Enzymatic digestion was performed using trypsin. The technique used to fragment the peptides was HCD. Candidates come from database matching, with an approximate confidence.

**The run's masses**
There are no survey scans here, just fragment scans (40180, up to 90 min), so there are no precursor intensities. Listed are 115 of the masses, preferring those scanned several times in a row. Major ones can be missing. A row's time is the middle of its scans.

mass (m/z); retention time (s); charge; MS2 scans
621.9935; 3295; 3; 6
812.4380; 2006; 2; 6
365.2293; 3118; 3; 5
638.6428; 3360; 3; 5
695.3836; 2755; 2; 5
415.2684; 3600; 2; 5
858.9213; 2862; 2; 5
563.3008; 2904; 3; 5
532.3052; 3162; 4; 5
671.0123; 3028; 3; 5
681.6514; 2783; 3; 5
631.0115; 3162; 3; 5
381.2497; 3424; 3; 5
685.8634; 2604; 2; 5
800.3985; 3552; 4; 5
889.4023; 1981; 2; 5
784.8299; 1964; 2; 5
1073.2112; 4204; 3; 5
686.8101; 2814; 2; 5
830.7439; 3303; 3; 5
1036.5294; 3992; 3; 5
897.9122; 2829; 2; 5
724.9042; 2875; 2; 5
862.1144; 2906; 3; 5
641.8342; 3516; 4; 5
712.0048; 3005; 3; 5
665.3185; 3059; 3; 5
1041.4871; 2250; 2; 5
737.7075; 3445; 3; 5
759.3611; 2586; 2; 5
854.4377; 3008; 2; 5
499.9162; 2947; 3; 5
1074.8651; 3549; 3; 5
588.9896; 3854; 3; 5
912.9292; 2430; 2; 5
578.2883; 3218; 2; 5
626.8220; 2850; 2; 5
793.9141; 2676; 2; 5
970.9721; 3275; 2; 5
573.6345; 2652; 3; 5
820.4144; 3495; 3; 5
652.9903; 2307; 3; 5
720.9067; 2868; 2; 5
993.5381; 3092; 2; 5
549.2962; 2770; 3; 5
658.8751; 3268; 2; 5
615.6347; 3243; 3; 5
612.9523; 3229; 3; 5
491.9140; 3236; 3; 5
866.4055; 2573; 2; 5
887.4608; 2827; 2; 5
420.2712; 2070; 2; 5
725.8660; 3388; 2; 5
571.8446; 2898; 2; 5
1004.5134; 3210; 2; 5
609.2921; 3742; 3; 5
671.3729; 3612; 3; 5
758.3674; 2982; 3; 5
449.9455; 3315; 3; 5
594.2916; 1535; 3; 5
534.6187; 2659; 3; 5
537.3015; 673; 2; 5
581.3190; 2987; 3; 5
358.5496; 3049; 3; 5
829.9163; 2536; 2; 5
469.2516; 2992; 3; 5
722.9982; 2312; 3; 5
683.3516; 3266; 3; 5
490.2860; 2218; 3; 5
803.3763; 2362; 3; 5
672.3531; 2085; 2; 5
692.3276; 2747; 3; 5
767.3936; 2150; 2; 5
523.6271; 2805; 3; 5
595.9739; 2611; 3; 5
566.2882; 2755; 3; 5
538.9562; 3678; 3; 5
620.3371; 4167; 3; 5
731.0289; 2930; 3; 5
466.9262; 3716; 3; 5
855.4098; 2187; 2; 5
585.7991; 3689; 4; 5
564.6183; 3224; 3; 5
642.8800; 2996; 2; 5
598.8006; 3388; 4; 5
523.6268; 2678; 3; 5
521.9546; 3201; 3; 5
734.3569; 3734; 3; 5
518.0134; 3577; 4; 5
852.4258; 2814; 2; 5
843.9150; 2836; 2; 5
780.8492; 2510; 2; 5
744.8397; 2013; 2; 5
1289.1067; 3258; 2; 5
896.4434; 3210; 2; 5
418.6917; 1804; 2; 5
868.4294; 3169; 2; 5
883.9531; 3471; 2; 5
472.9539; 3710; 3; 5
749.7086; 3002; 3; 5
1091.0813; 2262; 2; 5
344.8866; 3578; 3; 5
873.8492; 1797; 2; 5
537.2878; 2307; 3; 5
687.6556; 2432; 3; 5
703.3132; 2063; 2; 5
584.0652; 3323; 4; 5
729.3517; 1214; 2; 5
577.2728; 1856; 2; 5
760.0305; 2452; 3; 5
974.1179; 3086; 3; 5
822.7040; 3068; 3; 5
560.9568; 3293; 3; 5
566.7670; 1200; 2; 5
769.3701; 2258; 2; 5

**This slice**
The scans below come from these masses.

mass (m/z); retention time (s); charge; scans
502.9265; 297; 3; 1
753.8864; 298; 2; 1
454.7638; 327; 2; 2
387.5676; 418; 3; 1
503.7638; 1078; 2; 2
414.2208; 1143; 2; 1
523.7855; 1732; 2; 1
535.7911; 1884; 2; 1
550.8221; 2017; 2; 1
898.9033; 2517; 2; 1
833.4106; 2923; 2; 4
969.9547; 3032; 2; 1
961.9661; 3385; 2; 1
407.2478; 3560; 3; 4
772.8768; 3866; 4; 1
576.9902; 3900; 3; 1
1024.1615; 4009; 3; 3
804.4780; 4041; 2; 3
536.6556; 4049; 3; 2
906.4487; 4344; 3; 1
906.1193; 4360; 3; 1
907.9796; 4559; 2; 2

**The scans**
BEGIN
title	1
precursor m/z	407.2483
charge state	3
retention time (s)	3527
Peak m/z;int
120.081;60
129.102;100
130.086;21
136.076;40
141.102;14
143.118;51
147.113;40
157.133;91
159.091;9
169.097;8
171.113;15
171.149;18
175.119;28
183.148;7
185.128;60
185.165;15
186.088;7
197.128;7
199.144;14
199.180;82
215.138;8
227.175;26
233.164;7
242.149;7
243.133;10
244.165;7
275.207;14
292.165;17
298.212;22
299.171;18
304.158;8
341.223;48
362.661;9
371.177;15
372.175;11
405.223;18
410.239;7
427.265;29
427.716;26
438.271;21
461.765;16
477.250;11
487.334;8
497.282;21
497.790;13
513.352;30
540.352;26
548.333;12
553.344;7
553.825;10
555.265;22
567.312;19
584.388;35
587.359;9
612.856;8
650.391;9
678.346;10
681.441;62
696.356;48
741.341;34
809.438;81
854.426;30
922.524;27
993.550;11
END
Call: ILALLEEYKK 99%
Peak assignments: 129.102 (y1-H2O); 130.086 (y1-NH3); 136.076 (imm Y); 147.113 (y1); 199.180 (a2); 227.175 (b2); 275.207 (y2); 298.212 (b3); 372.175 (internal-LEE); 405.223 (y6(2+)); 438.271 (y3); 461.765 (y7(2+)); 497.282 (y8(2+)); 553.825 (y9(2+)); 567.312 (y4); 678.346 (y5-H2O); 696.356 (y5); 809.438 (y6); 922.524 (y7); 993.550 (y8)

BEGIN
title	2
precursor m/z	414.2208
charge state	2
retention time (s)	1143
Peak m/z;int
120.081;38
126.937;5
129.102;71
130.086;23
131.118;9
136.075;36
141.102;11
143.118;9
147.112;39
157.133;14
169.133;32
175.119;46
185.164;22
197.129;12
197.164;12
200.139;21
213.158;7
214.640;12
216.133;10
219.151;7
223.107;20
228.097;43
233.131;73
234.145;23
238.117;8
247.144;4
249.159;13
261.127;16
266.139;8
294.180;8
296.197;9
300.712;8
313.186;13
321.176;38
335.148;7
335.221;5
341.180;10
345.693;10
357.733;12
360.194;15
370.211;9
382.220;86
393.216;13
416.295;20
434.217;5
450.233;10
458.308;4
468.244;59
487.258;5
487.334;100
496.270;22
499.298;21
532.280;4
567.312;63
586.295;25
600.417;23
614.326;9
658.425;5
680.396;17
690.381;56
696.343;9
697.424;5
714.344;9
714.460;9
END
Call: M(ox)LVFSSK 95%
Peak assignments: 120.081 (imm F); 129.102 (y1-H2O); 130.086 (y1-NH3); 147.112 (y1); 197.129 (b2-CH4SO); 216.133 (y2-H2O); 233.131 (a2); 234.145 (y2); 261.127 (b2); 296.197 (b3-CH4SO); 321.176 (y3); 360.194 (b3); 382.220 (precursor-CH4SO(2+)); 450.233 (y4-H2O); 468.244 (y4); 567.312 (y5); 680.396 (y6)

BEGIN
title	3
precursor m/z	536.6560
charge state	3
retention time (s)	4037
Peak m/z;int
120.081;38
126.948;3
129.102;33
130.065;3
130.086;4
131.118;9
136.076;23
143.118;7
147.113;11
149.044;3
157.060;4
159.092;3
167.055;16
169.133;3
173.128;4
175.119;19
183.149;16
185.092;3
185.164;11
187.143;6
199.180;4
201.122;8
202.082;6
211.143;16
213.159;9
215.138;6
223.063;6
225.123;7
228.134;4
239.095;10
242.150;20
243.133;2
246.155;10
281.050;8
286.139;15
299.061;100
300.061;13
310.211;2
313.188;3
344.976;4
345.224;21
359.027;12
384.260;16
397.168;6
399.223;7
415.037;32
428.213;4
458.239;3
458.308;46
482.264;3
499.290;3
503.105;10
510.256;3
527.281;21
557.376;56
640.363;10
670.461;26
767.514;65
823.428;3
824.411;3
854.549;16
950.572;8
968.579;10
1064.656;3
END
Call: LQADVLNSPLVLVAR 65% / LQADVLNSPLVIVAR 30%
Peak assignments, taking the likeliest candidate: 175.119 (y1); 183.149 (internal-PL-CO); 185.092 (internal-SP); 185.164 (internal-VL-CO); 202.082 (internal-NS); 211.143 (internal-PL); 213.159 (internal-VL); 225.123 (b2-NH3); 228.134 (internal-LN); 242.150 (b2); 246.155 (y2); 286.139 (internal-ADV); 310.211 (internal-PLV); 313.188 (b3); 345.224 (y3); 384.260 (y7(2+)); 399.223 (internal-ADVL); 428.213 (b4); 458.308 (y4); 499.290 (a5); 510.256 (b5-NH3); 527.281 (b5); 557.376 (y5); 640.363 (b6); 670.461 (y6); 767.514 (y7); 823.428 (b8-H2O); 824.411 (b8-NH3); 854.549 (y8); 950.572 (y9-H2O); 968.579 (y9)

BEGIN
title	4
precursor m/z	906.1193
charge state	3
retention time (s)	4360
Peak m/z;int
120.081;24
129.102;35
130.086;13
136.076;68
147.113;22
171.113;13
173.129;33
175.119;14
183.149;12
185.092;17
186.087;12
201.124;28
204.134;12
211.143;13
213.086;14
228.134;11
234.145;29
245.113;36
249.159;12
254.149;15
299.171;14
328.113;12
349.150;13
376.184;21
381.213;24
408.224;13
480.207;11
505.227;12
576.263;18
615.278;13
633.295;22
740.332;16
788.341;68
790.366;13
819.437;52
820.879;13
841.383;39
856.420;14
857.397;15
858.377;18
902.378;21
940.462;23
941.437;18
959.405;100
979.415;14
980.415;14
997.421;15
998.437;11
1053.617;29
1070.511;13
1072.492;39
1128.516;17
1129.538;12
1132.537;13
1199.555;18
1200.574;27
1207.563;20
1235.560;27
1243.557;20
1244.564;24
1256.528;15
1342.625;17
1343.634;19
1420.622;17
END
Call: SISPIELENTVLGQYIGNPDAEGDGK 90%
Peak assignments: 129.102 (y1-H2O); 130.086 (y1-NH3); 136.076 (imm Y); 147.113 (y1); 173.129 (a2); 201.124 (b2); 204.134 (y2); 299.171 (internal-LGQ); 349.150 (internal-GQY); 376.184 (y4); 480.207 (y10(2+)); 505.227 (y5); 576.263 (y6); 788.341 (y8); 902.378 (y9); 959.405 (y10); 1072.492 (y11); 1235.560 (y12); 1420.622 (y14)

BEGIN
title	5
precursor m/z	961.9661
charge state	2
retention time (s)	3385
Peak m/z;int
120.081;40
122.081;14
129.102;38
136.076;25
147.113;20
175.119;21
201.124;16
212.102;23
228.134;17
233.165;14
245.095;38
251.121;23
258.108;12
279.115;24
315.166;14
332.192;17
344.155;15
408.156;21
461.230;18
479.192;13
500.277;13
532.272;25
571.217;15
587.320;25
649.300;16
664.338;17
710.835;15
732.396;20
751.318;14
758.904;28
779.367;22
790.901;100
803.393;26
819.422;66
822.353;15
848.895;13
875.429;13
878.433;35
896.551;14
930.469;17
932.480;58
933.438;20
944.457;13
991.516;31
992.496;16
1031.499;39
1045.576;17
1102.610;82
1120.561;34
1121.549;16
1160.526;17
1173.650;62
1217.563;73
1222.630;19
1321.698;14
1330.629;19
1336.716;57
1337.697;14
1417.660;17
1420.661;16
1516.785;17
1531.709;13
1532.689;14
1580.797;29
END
Call: FMLNSLGEVESESPVER 99%
Peak assignments: 120.081 (imm F); 175.119 (y1); 251.121 (a2); 279.115 (b2); 315.166 (internal-LNS); 500.277 (y4); 587.320 (y5); 803.393 (y7); 1031.499 (y9); 1160.526 (y10); 1217.563 (y11); 1330.629 (y12); 1417.660 (y13); 1531.709 (y14)
Likely also present: GTANPM(ox)YAGLISSLAENAK (2+, m/z 962.48): 147.113 (y1); 332.192 (y3); 344.155 (b4); 461.230 (y4); 532.272 (y5); 819.422 (y8); 1102.610 (y11); 1173.650 (y12); 1580.797 (y15)

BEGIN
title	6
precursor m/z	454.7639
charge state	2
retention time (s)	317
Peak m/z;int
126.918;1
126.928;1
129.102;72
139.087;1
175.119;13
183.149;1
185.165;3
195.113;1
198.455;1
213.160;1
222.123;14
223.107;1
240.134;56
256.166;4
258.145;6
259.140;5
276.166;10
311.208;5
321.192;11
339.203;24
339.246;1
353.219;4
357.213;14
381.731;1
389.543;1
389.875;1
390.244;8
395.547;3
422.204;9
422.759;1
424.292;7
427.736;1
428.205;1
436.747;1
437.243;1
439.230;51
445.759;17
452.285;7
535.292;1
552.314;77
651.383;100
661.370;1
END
Call: EKVIYTR 99%
Peak assignments: 175.119 (y1); 185.165 (internal-VI-CO); 213.160 (internal-VI); 240.134 (b2-H2O); 258.145 (b2); 259.140 (y2-NH3); 276.166 (y2); 339.203 (b3-H2O); 357.213 (b3); 381.731 (y6-NH3(2+)); 390.244 (y6(2+)); 422.204 (y3-NH3); 439.230 (y3); 445.759 (precursor-H2O(2+)); 452.285 (b4-H2O); 535.292 (y4-NH3); 552.314 (y4); 651.383 (y5)

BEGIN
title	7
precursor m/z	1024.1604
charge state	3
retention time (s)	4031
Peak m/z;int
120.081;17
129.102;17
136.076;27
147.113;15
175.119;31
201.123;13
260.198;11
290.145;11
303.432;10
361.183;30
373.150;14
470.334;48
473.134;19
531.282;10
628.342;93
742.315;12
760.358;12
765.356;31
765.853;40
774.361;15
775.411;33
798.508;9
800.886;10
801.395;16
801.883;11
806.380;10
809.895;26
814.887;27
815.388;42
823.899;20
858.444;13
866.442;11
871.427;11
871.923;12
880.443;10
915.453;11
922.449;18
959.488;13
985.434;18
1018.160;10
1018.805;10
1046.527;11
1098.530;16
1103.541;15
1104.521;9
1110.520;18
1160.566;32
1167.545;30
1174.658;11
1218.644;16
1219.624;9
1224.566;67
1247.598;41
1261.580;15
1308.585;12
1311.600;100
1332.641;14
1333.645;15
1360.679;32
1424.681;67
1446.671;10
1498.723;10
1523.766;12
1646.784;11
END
Call: C(pyrocam)DVDIRKDLYANTVLSGGSTM(ox)FPGIADR 70%
Peak assignments: 120.081 (imm F); 136.076 (imm Y); 175.119 (y1); 201.123 (internal-TV); 290.145 (y2); 361.183 (y3); 473.134 (b4); 531.282 (y5); 628.342 (y6); 742.315 (b6); 765.356 (b13-H2O(2+)); 765.853 (b13-NH3(2+)); 774.361 (b13(2+)); 775.411 (y7); 814.887 (b14-H2O(2+)); 815.388 (b14-NH3(2+)); 823.899 (b14(2+)); 858.444 (y8-CH4SO); 871.427 (b15-H2O(2+)); 871.923 (b15-NH3(2+)); 880.443 (b15(2+)); 915.453 (b16-NH3(2+)); 922.449 (y8); 985.434 (b8); 1018.160 (precursor-H2O(3+)); 1046.527 (y10-CH4SO); 1098.530 (b9); 1103.541 (y11-CH4SO); 1110.520 (y10); 1160.566 (y12-CH4SO); 1167.545 (y11); 1224.566 (y12); 1247.598 (y13-CH4SO); 1261.580 (b10); 1311.600 (y13); 1332.641 (b11); 1333.645 (b11+i); 1360.679 (y14-CH4SO); 1424.681 (y14); 1446.671 (b12); 1523.766 (y15); 1646.784 (b14)

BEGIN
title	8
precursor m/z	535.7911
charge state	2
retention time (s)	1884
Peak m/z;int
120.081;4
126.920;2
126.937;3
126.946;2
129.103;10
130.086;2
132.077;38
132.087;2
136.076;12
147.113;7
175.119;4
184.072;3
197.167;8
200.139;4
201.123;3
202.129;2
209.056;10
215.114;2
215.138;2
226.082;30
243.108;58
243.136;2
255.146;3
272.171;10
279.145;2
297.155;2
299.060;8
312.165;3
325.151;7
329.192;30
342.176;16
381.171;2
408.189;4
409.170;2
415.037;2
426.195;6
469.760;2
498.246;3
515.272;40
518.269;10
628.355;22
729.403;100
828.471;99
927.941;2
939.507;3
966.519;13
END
Call: NQVTLWGPR 99%
Peak assignments: 175.119 (y1); 201.123 (internal-VT); 215.114 (a2); 215.138 (internal-TL); 226.082 (b2-NH3); 243.108 (b2); 255.146 (y2-NH3); 272.171 (y2); 312.165 (y3-NH3); 325.151 (b3-NH3); 329.192 (y3); 342.176 (b3); 426.195 (b4-NH3); 469.760 (y8-H2O(2+)); 498.246 (y4-NH3); 515.272 (y4); 628.355 (y5); 729.403 (y6); 828.471 (y7); 939.507 (y8-NH3)

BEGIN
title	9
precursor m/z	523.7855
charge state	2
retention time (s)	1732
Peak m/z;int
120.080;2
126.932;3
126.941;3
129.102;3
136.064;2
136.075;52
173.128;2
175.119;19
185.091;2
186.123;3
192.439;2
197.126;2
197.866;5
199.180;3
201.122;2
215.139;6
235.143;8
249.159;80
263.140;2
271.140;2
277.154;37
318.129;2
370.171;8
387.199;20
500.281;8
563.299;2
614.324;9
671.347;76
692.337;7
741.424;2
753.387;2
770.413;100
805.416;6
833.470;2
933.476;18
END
Call: LYVGNLPDR 99%
Peak assignments: 136.075 (imm Y); 175.119 (y1); 235.143 (internal-YV-CO); 249.159 (a2); 263.140 (internal-YV); 271.140 (internal-VGN); 277.154 (b2); 370.171 (y3-NH3); 387.199 (y3); 500.281 (y4); 614.324 (y5); 671.347 (y6); 753.387 (y7-NH3); 770.413 (y7); 933.476 (y8)

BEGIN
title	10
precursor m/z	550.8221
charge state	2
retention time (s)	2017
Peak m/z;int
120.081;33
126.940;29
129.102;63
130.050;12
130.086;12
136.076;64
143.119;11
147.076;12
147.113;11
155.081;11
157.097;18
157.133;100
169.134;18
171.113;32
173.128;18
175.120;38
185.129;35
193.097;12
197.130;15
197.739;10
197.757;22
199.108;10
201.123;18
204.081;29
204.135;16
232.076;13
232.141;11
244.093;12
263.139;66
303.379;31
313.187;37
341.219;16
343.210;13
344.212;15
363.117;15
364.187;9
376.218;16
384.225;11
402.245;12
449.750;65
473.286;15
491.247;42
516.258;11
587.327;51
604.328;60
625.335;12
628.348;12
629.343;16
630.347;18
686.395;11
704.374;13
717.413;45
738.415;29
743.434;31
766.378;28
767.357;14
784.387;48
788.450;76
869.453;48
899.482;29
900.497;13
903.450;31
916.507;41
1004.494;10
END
Call: AIQAILDATGK 99%
Peak assignments: 129.102 (y1-H2O); 130.086 (y1-NH3); 147.113 (y1); 157.133 (a2); 185.129 (b2); 204.135 (y2); 313.187 (b3); 376.218 (y4); 384.225 (b4); 449.750 (y9-H2O(2+)); 491.247 (y5); 604.328 (y6); 717.413 (y7); 788.450 (y8); 899.482 (y9-NH3); 916.507 (y9)

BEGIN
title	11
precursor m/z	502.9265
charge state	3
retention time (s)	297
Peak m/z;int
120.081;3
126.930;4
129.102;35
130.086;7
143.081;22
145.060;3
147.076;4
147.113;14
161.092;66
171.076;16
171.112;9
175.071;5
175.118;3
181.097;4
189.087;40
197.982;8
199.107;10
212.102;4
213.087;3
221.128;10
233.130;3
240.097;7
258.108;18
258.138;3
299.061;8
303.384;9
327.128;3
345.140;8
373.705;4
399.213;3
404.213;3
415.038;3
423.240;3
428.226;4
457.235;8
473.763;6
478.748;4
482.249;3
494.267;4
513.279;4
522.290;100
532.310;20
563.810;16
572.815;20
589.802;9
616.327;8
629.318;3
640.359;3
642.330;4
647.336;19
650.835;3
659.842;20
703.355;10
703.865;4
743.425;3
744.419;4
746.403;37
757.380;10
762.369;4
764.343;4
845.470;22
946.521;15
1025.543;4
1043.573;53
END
Call: TSSSTPTVVDKQEK 99%
Peak assignments: 129.102 (y1-H2O); 130.086 (y1-NH3); 147.076 (internal-SS-CO); 147.113 (y1); 161.092 (a2); 171.076 (b2-H2O); 171.112 (internal-TP-CO); 175.071 (internal-SS); 181.097 (internal-TP-H2O); 189.087 (b2); 199.107 (internal-TP); 258.108 (b3-H2O); 345.140 (b4-H2O); 373.705 (y6(2+)); 404.213 (y3); 423.240 (y7(2+)); 473.763 (y8(2+)); 522.290 (y9(2+)); 532.310 (y4); 563.810 (y10-H2O(2+)); 572.815 (y10(2+)); 616.327 (y11(2+)); 647.336 (y5); 650.835 (y12-H2O(2+)); 659.842 (y12(2+)); 703.355 (y13(2+)); 746.403 (y6); 845.470 (y7); 946.521 (y8); 1043.573 (y9)

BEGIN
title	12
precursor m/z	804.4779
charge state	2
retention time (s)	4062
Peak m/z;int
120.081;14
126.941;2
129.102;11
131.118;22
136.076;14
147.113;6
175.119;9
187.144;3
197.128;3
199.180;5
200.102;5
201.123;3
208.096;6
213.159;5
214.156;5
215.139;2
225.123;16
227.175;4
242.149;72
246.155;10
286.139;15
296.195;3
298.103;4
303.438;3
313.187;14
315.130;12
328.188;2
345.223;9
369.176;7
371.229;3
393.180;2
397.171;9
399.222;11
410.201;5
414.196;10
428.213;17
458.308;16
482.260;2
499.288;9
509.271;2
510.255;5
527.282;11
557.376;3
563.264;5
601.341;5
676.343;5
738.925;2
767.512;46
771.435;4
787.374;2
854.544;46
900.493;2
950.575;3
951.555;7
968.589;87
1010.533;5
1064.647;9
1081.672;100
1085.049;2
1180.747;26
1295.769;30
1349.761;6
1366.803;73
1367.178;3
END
Call: LQADVLNSPLVLVAR 65% / LQADVLNSPLVIVAR 30%
Peak assignments, taking the likeliest candidate: 175.119 (y1); 200.102 (internal-QA); 213.159 (internal-VL); 214.156 (a2); 225.123 (b2-NH3); 242.149 (b2); 246.155 (y2); 286.139 (internal-ADV); 313.187 (b3); 315.130 (internal-QAD); 328.188 (internal-DVL); 345.223 (y3); 399.222 (internal-ADVL); 410.201 (b4-H2O); 414.196 (internal-QADV); 428.213 (b4); 458.308 (y4); 499.288 (a5); 509.271 (b5-H2O); 510.255 (b5-NH3); 527.282 (b5); 557.376 (y5); 738.925 (y14-H2O(2+)); 767.512 (y7); 854.544 (y8); 950.575 (y9-H2O); 951.555 (y9-NH3); 968.589 (y9); 1064.647 (y10-NH3); 1081.672 (y10); 1180.747 (y11); 1295.769 (y12); 1366.803 (y13)

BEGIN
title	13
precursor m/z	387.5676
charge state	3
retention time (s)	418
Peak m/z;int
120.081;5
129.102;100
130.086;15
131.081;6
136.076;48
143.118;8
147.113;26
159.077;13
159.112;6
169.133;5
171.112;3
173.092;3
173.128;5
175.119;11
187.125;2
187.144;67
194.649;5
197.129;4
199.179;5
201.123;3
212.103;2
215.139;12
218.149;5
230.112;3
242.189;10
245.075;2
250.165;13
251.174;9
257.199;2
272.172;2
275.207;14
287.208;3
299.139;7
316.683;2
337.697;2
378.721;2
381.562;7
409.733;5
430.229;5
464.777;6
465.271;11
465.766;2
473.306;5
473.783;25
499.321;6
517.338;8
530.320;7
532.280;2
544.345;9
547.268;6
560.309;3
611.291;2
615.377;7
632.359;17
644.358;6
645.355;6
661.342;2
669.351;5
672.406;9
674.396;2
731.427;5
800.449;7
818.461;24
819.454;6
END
Call: TLKSVDELKK 99%
Peak assignments: 129.102 (y1-H2O); 130.086 (y1-NH3); 147.113 (y1); 187.144 (a2); 194.649 (y3(2+)); 197.129 (b2-H2O); 215.139 (b2); 245.075 (internal-DE); 250.165 (y4-H2O(2+)); 257.199 (y2-H2O); 275.207 (y2); 316.683 (y5(2+)); 381.562 (precursor-H2O(3+)); 409.733 (y7(2+)); 430.229 (internal-KSVD); 464.777 (y8-H2O(2+)); 465.271 (y8-NH3(2+)); 473.783 (y8(2+)); 499.321 (y4-H2O); 517.338 (y4); 530.320 (y9(2+)); 632.359 (y5); 644.358 (b6); 731.427 (y6); 800.449 (y7-H2O); 818.461 (y7)

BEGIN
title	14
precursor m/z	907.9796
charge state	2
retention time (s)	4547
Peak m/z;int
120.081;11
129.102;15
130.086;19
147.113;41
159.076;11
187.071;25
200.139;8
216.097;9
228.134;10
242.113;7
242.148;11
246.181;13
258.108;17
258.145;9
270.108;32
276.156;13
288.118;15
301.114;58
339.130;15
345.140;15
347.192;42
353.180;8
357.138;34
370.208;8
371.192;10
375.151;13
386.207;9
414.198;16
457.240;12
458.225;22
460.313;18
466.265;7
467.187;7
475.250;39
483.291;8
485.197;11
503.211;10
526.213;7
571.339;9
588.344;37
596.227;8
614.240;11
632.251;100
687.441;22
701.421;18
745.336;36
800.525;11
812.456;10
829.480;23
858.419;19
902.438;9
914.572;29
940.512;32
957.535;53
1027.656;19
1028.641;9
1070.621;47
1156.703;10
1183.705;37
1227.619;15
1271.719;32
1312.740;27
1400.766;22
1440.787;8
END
Call: DANLEDELNLVQTIVK with an M+1 precursor 99%
Peak assignments: 129.102 (y1-H2O); 130.086 (y1-NH3); 147.113 (y1); 159.076 (a2); 187.071 (b2); 246.181 (y2); 301.114 (b3); 414.198 (b4); 460.313 (y4); 526.213 (b5-NH3); 687.441 (y6); 800.525 (y7); 914.572 (y8); 1027.656 (y9); 1156.703 (y10); 1271.719 (y11); 1400.766 (y12)

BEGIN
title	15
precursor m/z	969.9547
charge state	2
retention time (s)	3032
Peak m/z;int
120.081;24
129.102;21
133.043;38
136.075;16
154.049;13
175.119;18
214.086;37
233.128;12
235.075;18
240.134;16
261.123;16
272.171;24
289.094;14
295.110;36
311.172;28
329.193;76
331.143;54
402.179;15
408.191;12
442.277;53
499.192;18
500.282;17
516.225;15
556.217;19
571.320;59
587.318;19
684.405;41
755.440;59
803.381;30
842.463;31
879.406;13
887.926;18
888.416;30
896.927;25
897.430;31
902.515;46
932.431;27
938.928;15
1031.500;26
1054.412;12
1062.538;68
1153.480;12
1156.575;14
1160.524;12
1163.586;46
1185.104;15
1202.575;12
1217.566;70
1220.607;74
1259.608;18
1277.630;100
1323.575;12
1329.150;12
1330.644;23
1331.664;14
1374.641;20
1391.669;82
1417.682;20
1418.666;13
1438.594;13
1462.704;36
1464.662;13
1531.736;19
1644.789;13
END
Relative to scan 5, the neutral mass is about 15.98 Da heavier. Shared peaks include that scan's y5, y7, y9, y10, y11, y12, y13 and y14.
Call: FM(ox)LNSLGEVESESPVER 90%
Peak assignments: 120.081 (imm F); 175.119 (y1); 295.110 (b2); 408.191 (b3); 500.282 (y4); 587.318 (y5); 803.381 (y7); 887.926 (y16-NH3(2+)); 932.431 (y8); 1031.500 (y9); 1160.524 (y10); 1217.566 (y11); 1330.644 (y12); 1417.682 (y13); 1531.736 (y14); 1644.789 (y15)

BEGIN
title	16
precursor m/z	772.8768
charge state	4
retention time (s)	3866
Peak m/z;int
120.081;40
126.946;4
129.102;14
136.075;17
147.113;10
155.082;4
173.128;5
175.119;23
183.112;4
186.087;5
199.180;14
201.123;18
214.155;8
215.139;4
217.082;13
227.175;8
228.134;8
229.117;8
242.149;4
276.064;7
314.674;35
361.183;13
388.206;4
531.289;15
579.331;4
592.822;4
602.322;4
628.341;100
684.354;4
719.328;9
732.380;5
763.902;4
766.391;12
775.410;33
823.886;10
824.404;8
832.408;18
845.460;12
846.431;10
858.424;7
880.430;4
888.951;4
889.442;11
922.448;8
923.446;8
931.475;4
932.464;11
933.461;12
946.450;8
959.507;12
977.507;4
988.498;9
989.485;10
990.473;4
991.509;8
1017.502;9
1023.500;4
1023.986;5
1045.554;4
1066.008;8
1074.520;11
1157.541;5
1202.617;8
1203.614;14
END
Call: C(cam)DVDIRKDLYANTVLSGGSTM(ox)FPGIADR with an M+1 precursor 90%
Peak assignments: 120.081 (imm F); 136.075 (imm Y); 155.082 (internal-PG); 173.128 (internal-TV-CO); 175.119 (y1); 183.112 (internal-TV-H2O); 186.087 (internal-AN); 201.123 (internal-TV); 229.117 (internal-DI); 242.149 (internal-GIA); 276.064 (b2); 314.674 (y6(2+)); 361.183 (y3); 388.206 (y7(2+)); 531.289 (y5); 628.341 (y6); 775.410 (y7); 823.886 (b14-NH3(2+)); 832.408 (b14(2+)); 880.430 (b15-NH3(2+)); 888.951 (b15(2+)); 922.448 (y8); 923.446 (y8+i); 932.464 (b16(2+)); 933.461 (b26(3+)); 989.485 (b18(2+)); 1023.500 (y9); 1023.986 (b19-H2O(2+)); 1074.520 (b20-H2O(2+))

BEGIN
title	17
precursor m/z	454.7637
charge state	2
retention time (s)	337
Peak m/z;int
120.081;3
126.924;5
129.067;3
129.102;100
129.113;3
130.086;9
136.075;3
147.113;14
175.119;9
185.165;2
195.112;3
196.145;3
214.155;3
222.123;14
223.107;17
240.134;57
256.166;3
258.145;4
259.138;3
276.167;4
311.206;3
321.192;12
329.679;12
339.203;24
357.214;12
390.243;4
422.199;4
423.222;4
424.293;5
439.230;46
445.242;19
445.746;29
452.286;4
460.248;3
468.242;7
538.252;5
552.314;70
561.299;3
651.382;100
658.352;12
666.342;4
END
The same precursor as scan 6 and at about the same time. The peaks in common include that scan's b2, b3, y1, y2, y3, y4, y5 and y6(2+).
Call: EKVIYTR 99%
Peak assignments: 129.113 (imm R); 136.075 (imm Y); 175.119 (y1); 240.134 (b2-H2O); 258.145 (b2); 259.138 (y2-NH3); 276.167 (y2); 339.203 (b3-H2O); 357.214 (b3); 390.243 (y6(2+)); 422.199 (y3-NH3); 439.230 (y3); 452.286 (b4-H2O); 552.314 (y4); 651.382 (y5)

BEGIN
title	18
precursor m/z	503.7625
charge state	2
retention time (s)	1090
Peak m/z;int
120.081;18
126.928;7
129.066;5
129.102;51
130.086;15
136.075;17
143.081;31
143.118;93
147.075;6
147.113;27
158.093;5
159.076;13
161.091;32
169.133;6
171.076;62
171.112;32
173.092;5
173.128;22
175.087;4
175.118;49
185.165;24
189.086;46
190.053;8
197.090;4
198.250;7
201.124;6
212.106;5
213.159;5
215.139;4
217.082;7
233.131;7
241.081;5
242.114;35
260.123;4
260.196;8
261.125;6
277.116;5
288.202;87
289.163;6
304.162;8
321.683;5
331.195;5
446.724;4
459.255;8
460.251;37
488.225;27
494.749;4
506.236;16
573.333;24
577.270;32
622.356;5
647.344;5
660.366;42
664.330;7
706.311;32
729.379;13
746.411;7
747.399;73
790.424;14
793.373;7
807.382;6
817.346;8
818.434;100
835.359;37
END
Call: STASSLGDLR 99%
Peak assignments: 143.118 (internal-LG-CO); 158.093 (y1-NH3); 159.076 (internal-AS); 161.091 (a2); 171.076 (b2-H2O); 171.112 (internal-LG); 173.092 (internal-TA); 173.128 (internal-SL-CO); 175.118 (y1); 189.086 (b2); 201.124 (internal-SL); 242.114 (b3-H2O); 260.123 (b3); 288.202 (y2); 321.683 (y6-H2O(2+)); 460.251 (y4); 573.333 (y5); 660.366 (y6); 747.399 (y7); 818.434 (y8)

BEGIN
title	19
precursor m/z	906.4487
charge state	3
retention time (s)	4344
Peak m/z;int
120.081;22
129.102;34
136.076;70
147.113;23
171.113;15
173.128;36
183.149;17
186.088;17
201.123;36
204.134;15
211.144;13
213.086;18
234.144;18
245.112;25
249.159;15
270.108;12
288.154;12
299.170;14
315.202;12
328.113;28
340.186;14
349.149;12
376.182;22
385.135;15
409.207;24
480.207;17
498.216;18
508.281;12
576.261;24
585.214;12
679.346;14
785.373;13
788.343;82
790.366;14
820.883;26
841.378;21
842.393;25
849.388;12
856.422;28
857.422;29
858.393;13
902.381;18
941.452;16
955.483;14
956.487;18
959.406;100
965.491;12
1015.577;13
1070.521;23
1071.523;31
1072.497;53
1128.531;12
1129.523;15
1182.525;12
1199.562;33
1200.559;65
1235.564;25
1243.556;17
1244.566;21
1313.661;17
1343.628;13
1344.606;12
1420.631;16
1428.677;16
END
Call: SISPIELENTVLGQYIGNPDAEGDGK with an M+1 precursor 80% / SISPIELEN(deam)TVLGQYIGNPDAEGDGK 5%
Peak assignments, taking the likeliest candidate: 129.102 (y1-H2O); 136.076 (imm Y); 147.113 (y1); 173.128 (a2); 201.123 (b2); 204.134 (y2); 288.154 (b3); 299.170 (internal-LGQ); 340.186 (internal-PIE); 349.149 (internal-GQY); 376.182 (y4); 480.207 (y10(2+)); 576.261 (y6); 585.214 (internal-PDAEGD); 788.343 (y8); 902.381 (y9); 959.406 (y10); 965.491 (b9-H2O); 1072.497 (y11); 1235.564 (y12); 1420.631 (y14)

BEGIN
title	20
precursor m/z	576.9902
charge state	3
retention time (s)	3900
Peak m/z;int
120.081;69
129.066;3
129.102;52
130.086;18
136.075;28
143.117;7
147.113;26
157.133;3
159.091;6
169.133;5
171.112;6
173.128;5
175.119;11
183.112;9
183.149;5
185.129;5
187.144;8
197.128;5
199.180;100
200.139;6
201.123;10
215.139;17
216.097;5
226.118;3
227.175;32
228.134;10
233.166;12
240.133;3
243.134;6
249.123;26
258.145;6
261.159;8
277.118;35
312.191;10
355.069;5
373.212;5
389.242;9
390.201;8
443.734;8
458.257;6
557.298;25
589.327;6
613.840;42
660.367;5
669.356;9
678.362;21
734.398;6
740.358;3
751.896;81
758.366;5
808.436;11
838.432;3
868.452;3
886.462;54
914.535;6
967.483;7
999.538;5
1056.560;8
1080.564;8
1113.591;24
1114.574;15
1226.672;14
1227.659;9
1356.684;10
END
Call: LIFELGGLPERDLEK 99%
Peak assignments: 120.081 (imm F); 129.102 (y1-H2O); 130.086 (y1-NH3); 143.117 (internal-LG-CO); 147.113 (y1); 171.112 (internal-LG); 199.180 (a2); 215.139 (internal-EL-CO); 227.175 (b2); 228.134 (internal-LGG); 233.166 (internal-IF-CO); 243.134 (internal-EL); 249.123 (internal-FE-CO); 258.145 (y2-H2O); 261.159 (internal-IF); 277.118 (internal-FE); 389.242 (y3); 390.201 (internal-IFE); 443.734 (y7(2+)); 557.298 (y10(2+)); 613.840 (y11(2+)); 660.367 (y5); 669.356 (y12-H2O(2+)); 678.362 (y12(2+)); 740.358 (internal-PERDLE); 751.896 (y13(2+)); 808.436 (y14(2+)); 868.452 (y7-H2O); 886.462 (y7); 999.538 (y8); 1056.560 (y9); 1113.591 (y10); 1226.672 (y11)

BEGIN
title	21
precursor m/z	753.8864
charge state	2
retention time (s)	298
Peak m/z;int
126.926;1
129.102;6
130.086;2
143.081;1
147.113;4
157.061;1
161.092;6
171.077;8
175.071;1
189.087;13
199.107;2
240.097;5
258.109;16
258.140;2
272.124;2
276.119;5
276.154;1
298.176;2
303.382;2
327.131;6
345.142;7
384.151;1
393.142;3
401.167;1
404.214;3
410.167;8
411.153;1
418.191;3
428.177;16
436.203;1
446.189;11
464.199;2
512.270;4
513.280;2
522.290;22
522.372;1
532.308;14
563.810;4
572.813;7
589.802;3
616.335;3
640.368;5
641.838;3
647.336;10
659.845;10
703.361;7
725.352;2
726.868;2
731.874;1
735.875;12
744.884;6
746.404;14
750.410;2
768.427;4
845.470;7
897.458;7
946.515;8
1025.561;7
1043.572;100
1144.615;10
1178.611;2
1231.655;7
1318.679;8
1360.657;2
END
The same neutral mass as scan 11, at another charge and at about the same time. The peaks in common include scan 11's y7, y8, y9, y9(2+), y10(2+), y11(2+), y12(2+) and y13(2+).
Call: TSSSTPTVVDKQEK 99%
Peak assignments: 129.102 (y1-H2O); 130.086 (y1-NH3); 147.113 (y1); 157.061 (internal-SS-H2O); 161.092 (a2); 171.077 (b2-H2O); 175.071 (internal-SS); 189.087 (b2); 199.107 (internal-TP); 258.109 (b3-H2O); 276.119 (b3); 276.154 (y2); 298.176 (internal-PTV); 345.142 (b4-H2O); 404.214 (y3); 436.203 (a5); 446.189 (b5-H2O); 464.199 (b5); 512.270 (internal-PTVVD); 513.280 (y9-H2O(2+)); 522.290 (y9(2+)); 532.308 (y4); 563.810 (y10-H2O(2+)); 572.813 (y10(2+)); 616.335 (y11(2+)); 640.368 (internal-PTVVDK); 647.336 (y5); 659.845 (y12(2+)); 703.361 (y13(2+)); 744.884 (precursor-H2O(2+)); 746.404 (y6); 845.470 (y7); 946.515 (y8); 1025.561 (y9-H2O); 1043.572 (y9); 1144.615 (y10); 1231.655 (y11); 1318.679 (y12); 1360.657 (b13)

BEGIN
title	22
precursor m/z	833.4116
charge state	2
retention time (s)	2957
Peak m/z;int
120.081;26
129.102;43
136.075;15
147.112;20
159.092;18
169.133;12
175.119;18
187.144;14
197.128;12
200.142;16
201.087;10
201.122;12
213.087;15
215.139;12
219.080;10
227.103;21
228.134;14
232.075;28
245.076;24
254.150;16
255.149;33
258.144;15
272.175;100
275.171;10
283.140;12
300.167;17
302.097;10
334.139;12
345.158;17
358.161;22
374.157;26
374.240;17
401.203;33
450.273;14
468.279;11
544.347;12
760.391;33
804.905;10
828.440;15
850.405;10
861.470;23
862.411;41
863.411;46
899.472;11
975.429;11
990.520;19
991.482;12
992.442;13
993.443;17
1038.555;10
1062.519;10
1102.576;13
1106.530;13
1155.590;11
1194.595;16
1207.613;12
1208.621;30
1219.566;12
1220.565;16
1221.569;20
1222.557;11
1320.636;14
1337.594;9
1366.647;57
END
Call: WIGDGFETTDAVVQK 99%
Peak assignments: 120.081 (imm F); 129.102 (y1-H2O); 147.112 (y1); 159.092 (imm W); 258.144 (y2-NH3); 272.175 (a2); 275.171 (y2); 300.167 (b2); 334.139 (internal-GFE); 374.240 (y3); 544.347 (y5); 861.470 (y8); 990.520 (y9); 1194.595 (y11); 1366.647 (y13)

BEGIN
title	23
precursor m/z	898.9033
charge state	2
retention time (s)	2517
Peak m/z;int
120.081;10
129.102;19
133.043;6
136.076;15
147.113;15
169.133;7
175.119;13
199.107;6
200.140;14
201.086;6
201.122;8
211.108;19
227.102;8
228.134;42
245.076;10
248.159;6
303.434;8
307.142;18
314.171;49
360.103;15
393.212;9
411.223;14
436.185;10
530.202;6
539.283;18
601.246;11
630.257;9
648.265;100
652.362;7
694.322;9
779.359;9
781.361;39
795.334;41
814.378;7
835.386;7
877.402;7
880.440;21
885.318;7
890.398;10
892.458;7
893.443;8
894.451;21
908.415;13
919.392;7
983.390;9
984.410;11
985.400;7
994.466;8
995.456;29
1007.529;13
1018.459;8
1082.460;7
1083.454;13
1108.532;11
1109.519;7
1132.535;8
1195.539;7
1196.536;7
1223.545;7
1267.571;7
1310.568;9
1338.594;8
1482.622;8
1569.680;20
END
Call: VQSGDSDLSLFPDEC(cam)K 99%
Peak assignments: 120.081 (imm F); 129.102 (y1-H2O); 133.043 (imm C(cam)); 147.113 (y1); 200.140 (a2); 201.122 (internal-LS); 211.108 (b2-NH3); 228.134 (b2); 245.076 (internal-DE); 307.142 (y2); 436.185 (y3); 630.257 (y5-H2O); 648.265 (y5); 795.334 (y6); 908.415 (y7); 995.456 (y8); 1108.532 (y9); 1569.680 (y14)

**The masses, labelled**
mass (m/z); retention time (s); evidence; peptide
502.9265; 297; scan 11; TSSSTPTVVDKQEK
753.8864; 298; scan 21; TSSSTPTVVDKQEK
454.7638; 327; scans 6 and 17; EKVIYTR
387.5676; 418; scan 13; TLKSVDELKK
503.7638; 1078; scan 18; STASSLGDLR
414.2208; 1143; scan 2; M(ox)LVFSSK
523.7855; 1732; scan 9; LYVGNLPDR
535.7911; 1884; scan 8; NQVTLWGPR
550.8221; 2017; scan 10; AIQAILDATGK
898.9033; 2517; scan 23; VQSGDSDLSLFPDEC(cam)K
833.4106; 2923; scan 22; WIGDGFETTDAVVQK
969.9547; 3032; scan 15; FM(ox)LNSLGEVESESPVER
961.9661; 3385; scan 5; FMLNSLGEVESESPVER
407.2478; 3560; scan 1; ILALLEEYKK
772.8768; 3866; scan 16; C(cam)DVDIRKDLYANTVLSGGSTM(ox)FPGIADR with an M+1 precursor
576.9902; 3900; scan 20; LIFELGGLPERDLEK
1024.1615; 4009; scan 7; C(pyrocam)DVDIRKDLYANTVLSGGSTM(ox)FPGIADR (uncertain)
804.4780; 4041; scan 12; LQADVLNSPLVLVAR (I or L uncertain)
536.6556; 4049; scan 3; LQADVLNSPLVLVAR (I or L uncertain)
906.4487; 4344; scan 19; SISPIELENTVLGQYIGNPDAEGDGK with an M+1 precursor (uncertain)
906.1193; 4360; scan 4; SISPIELENTVLGQYIGNPDAEGDGK
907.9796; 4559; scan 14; DANLEDELNLVQTIVK with an M+1 precursor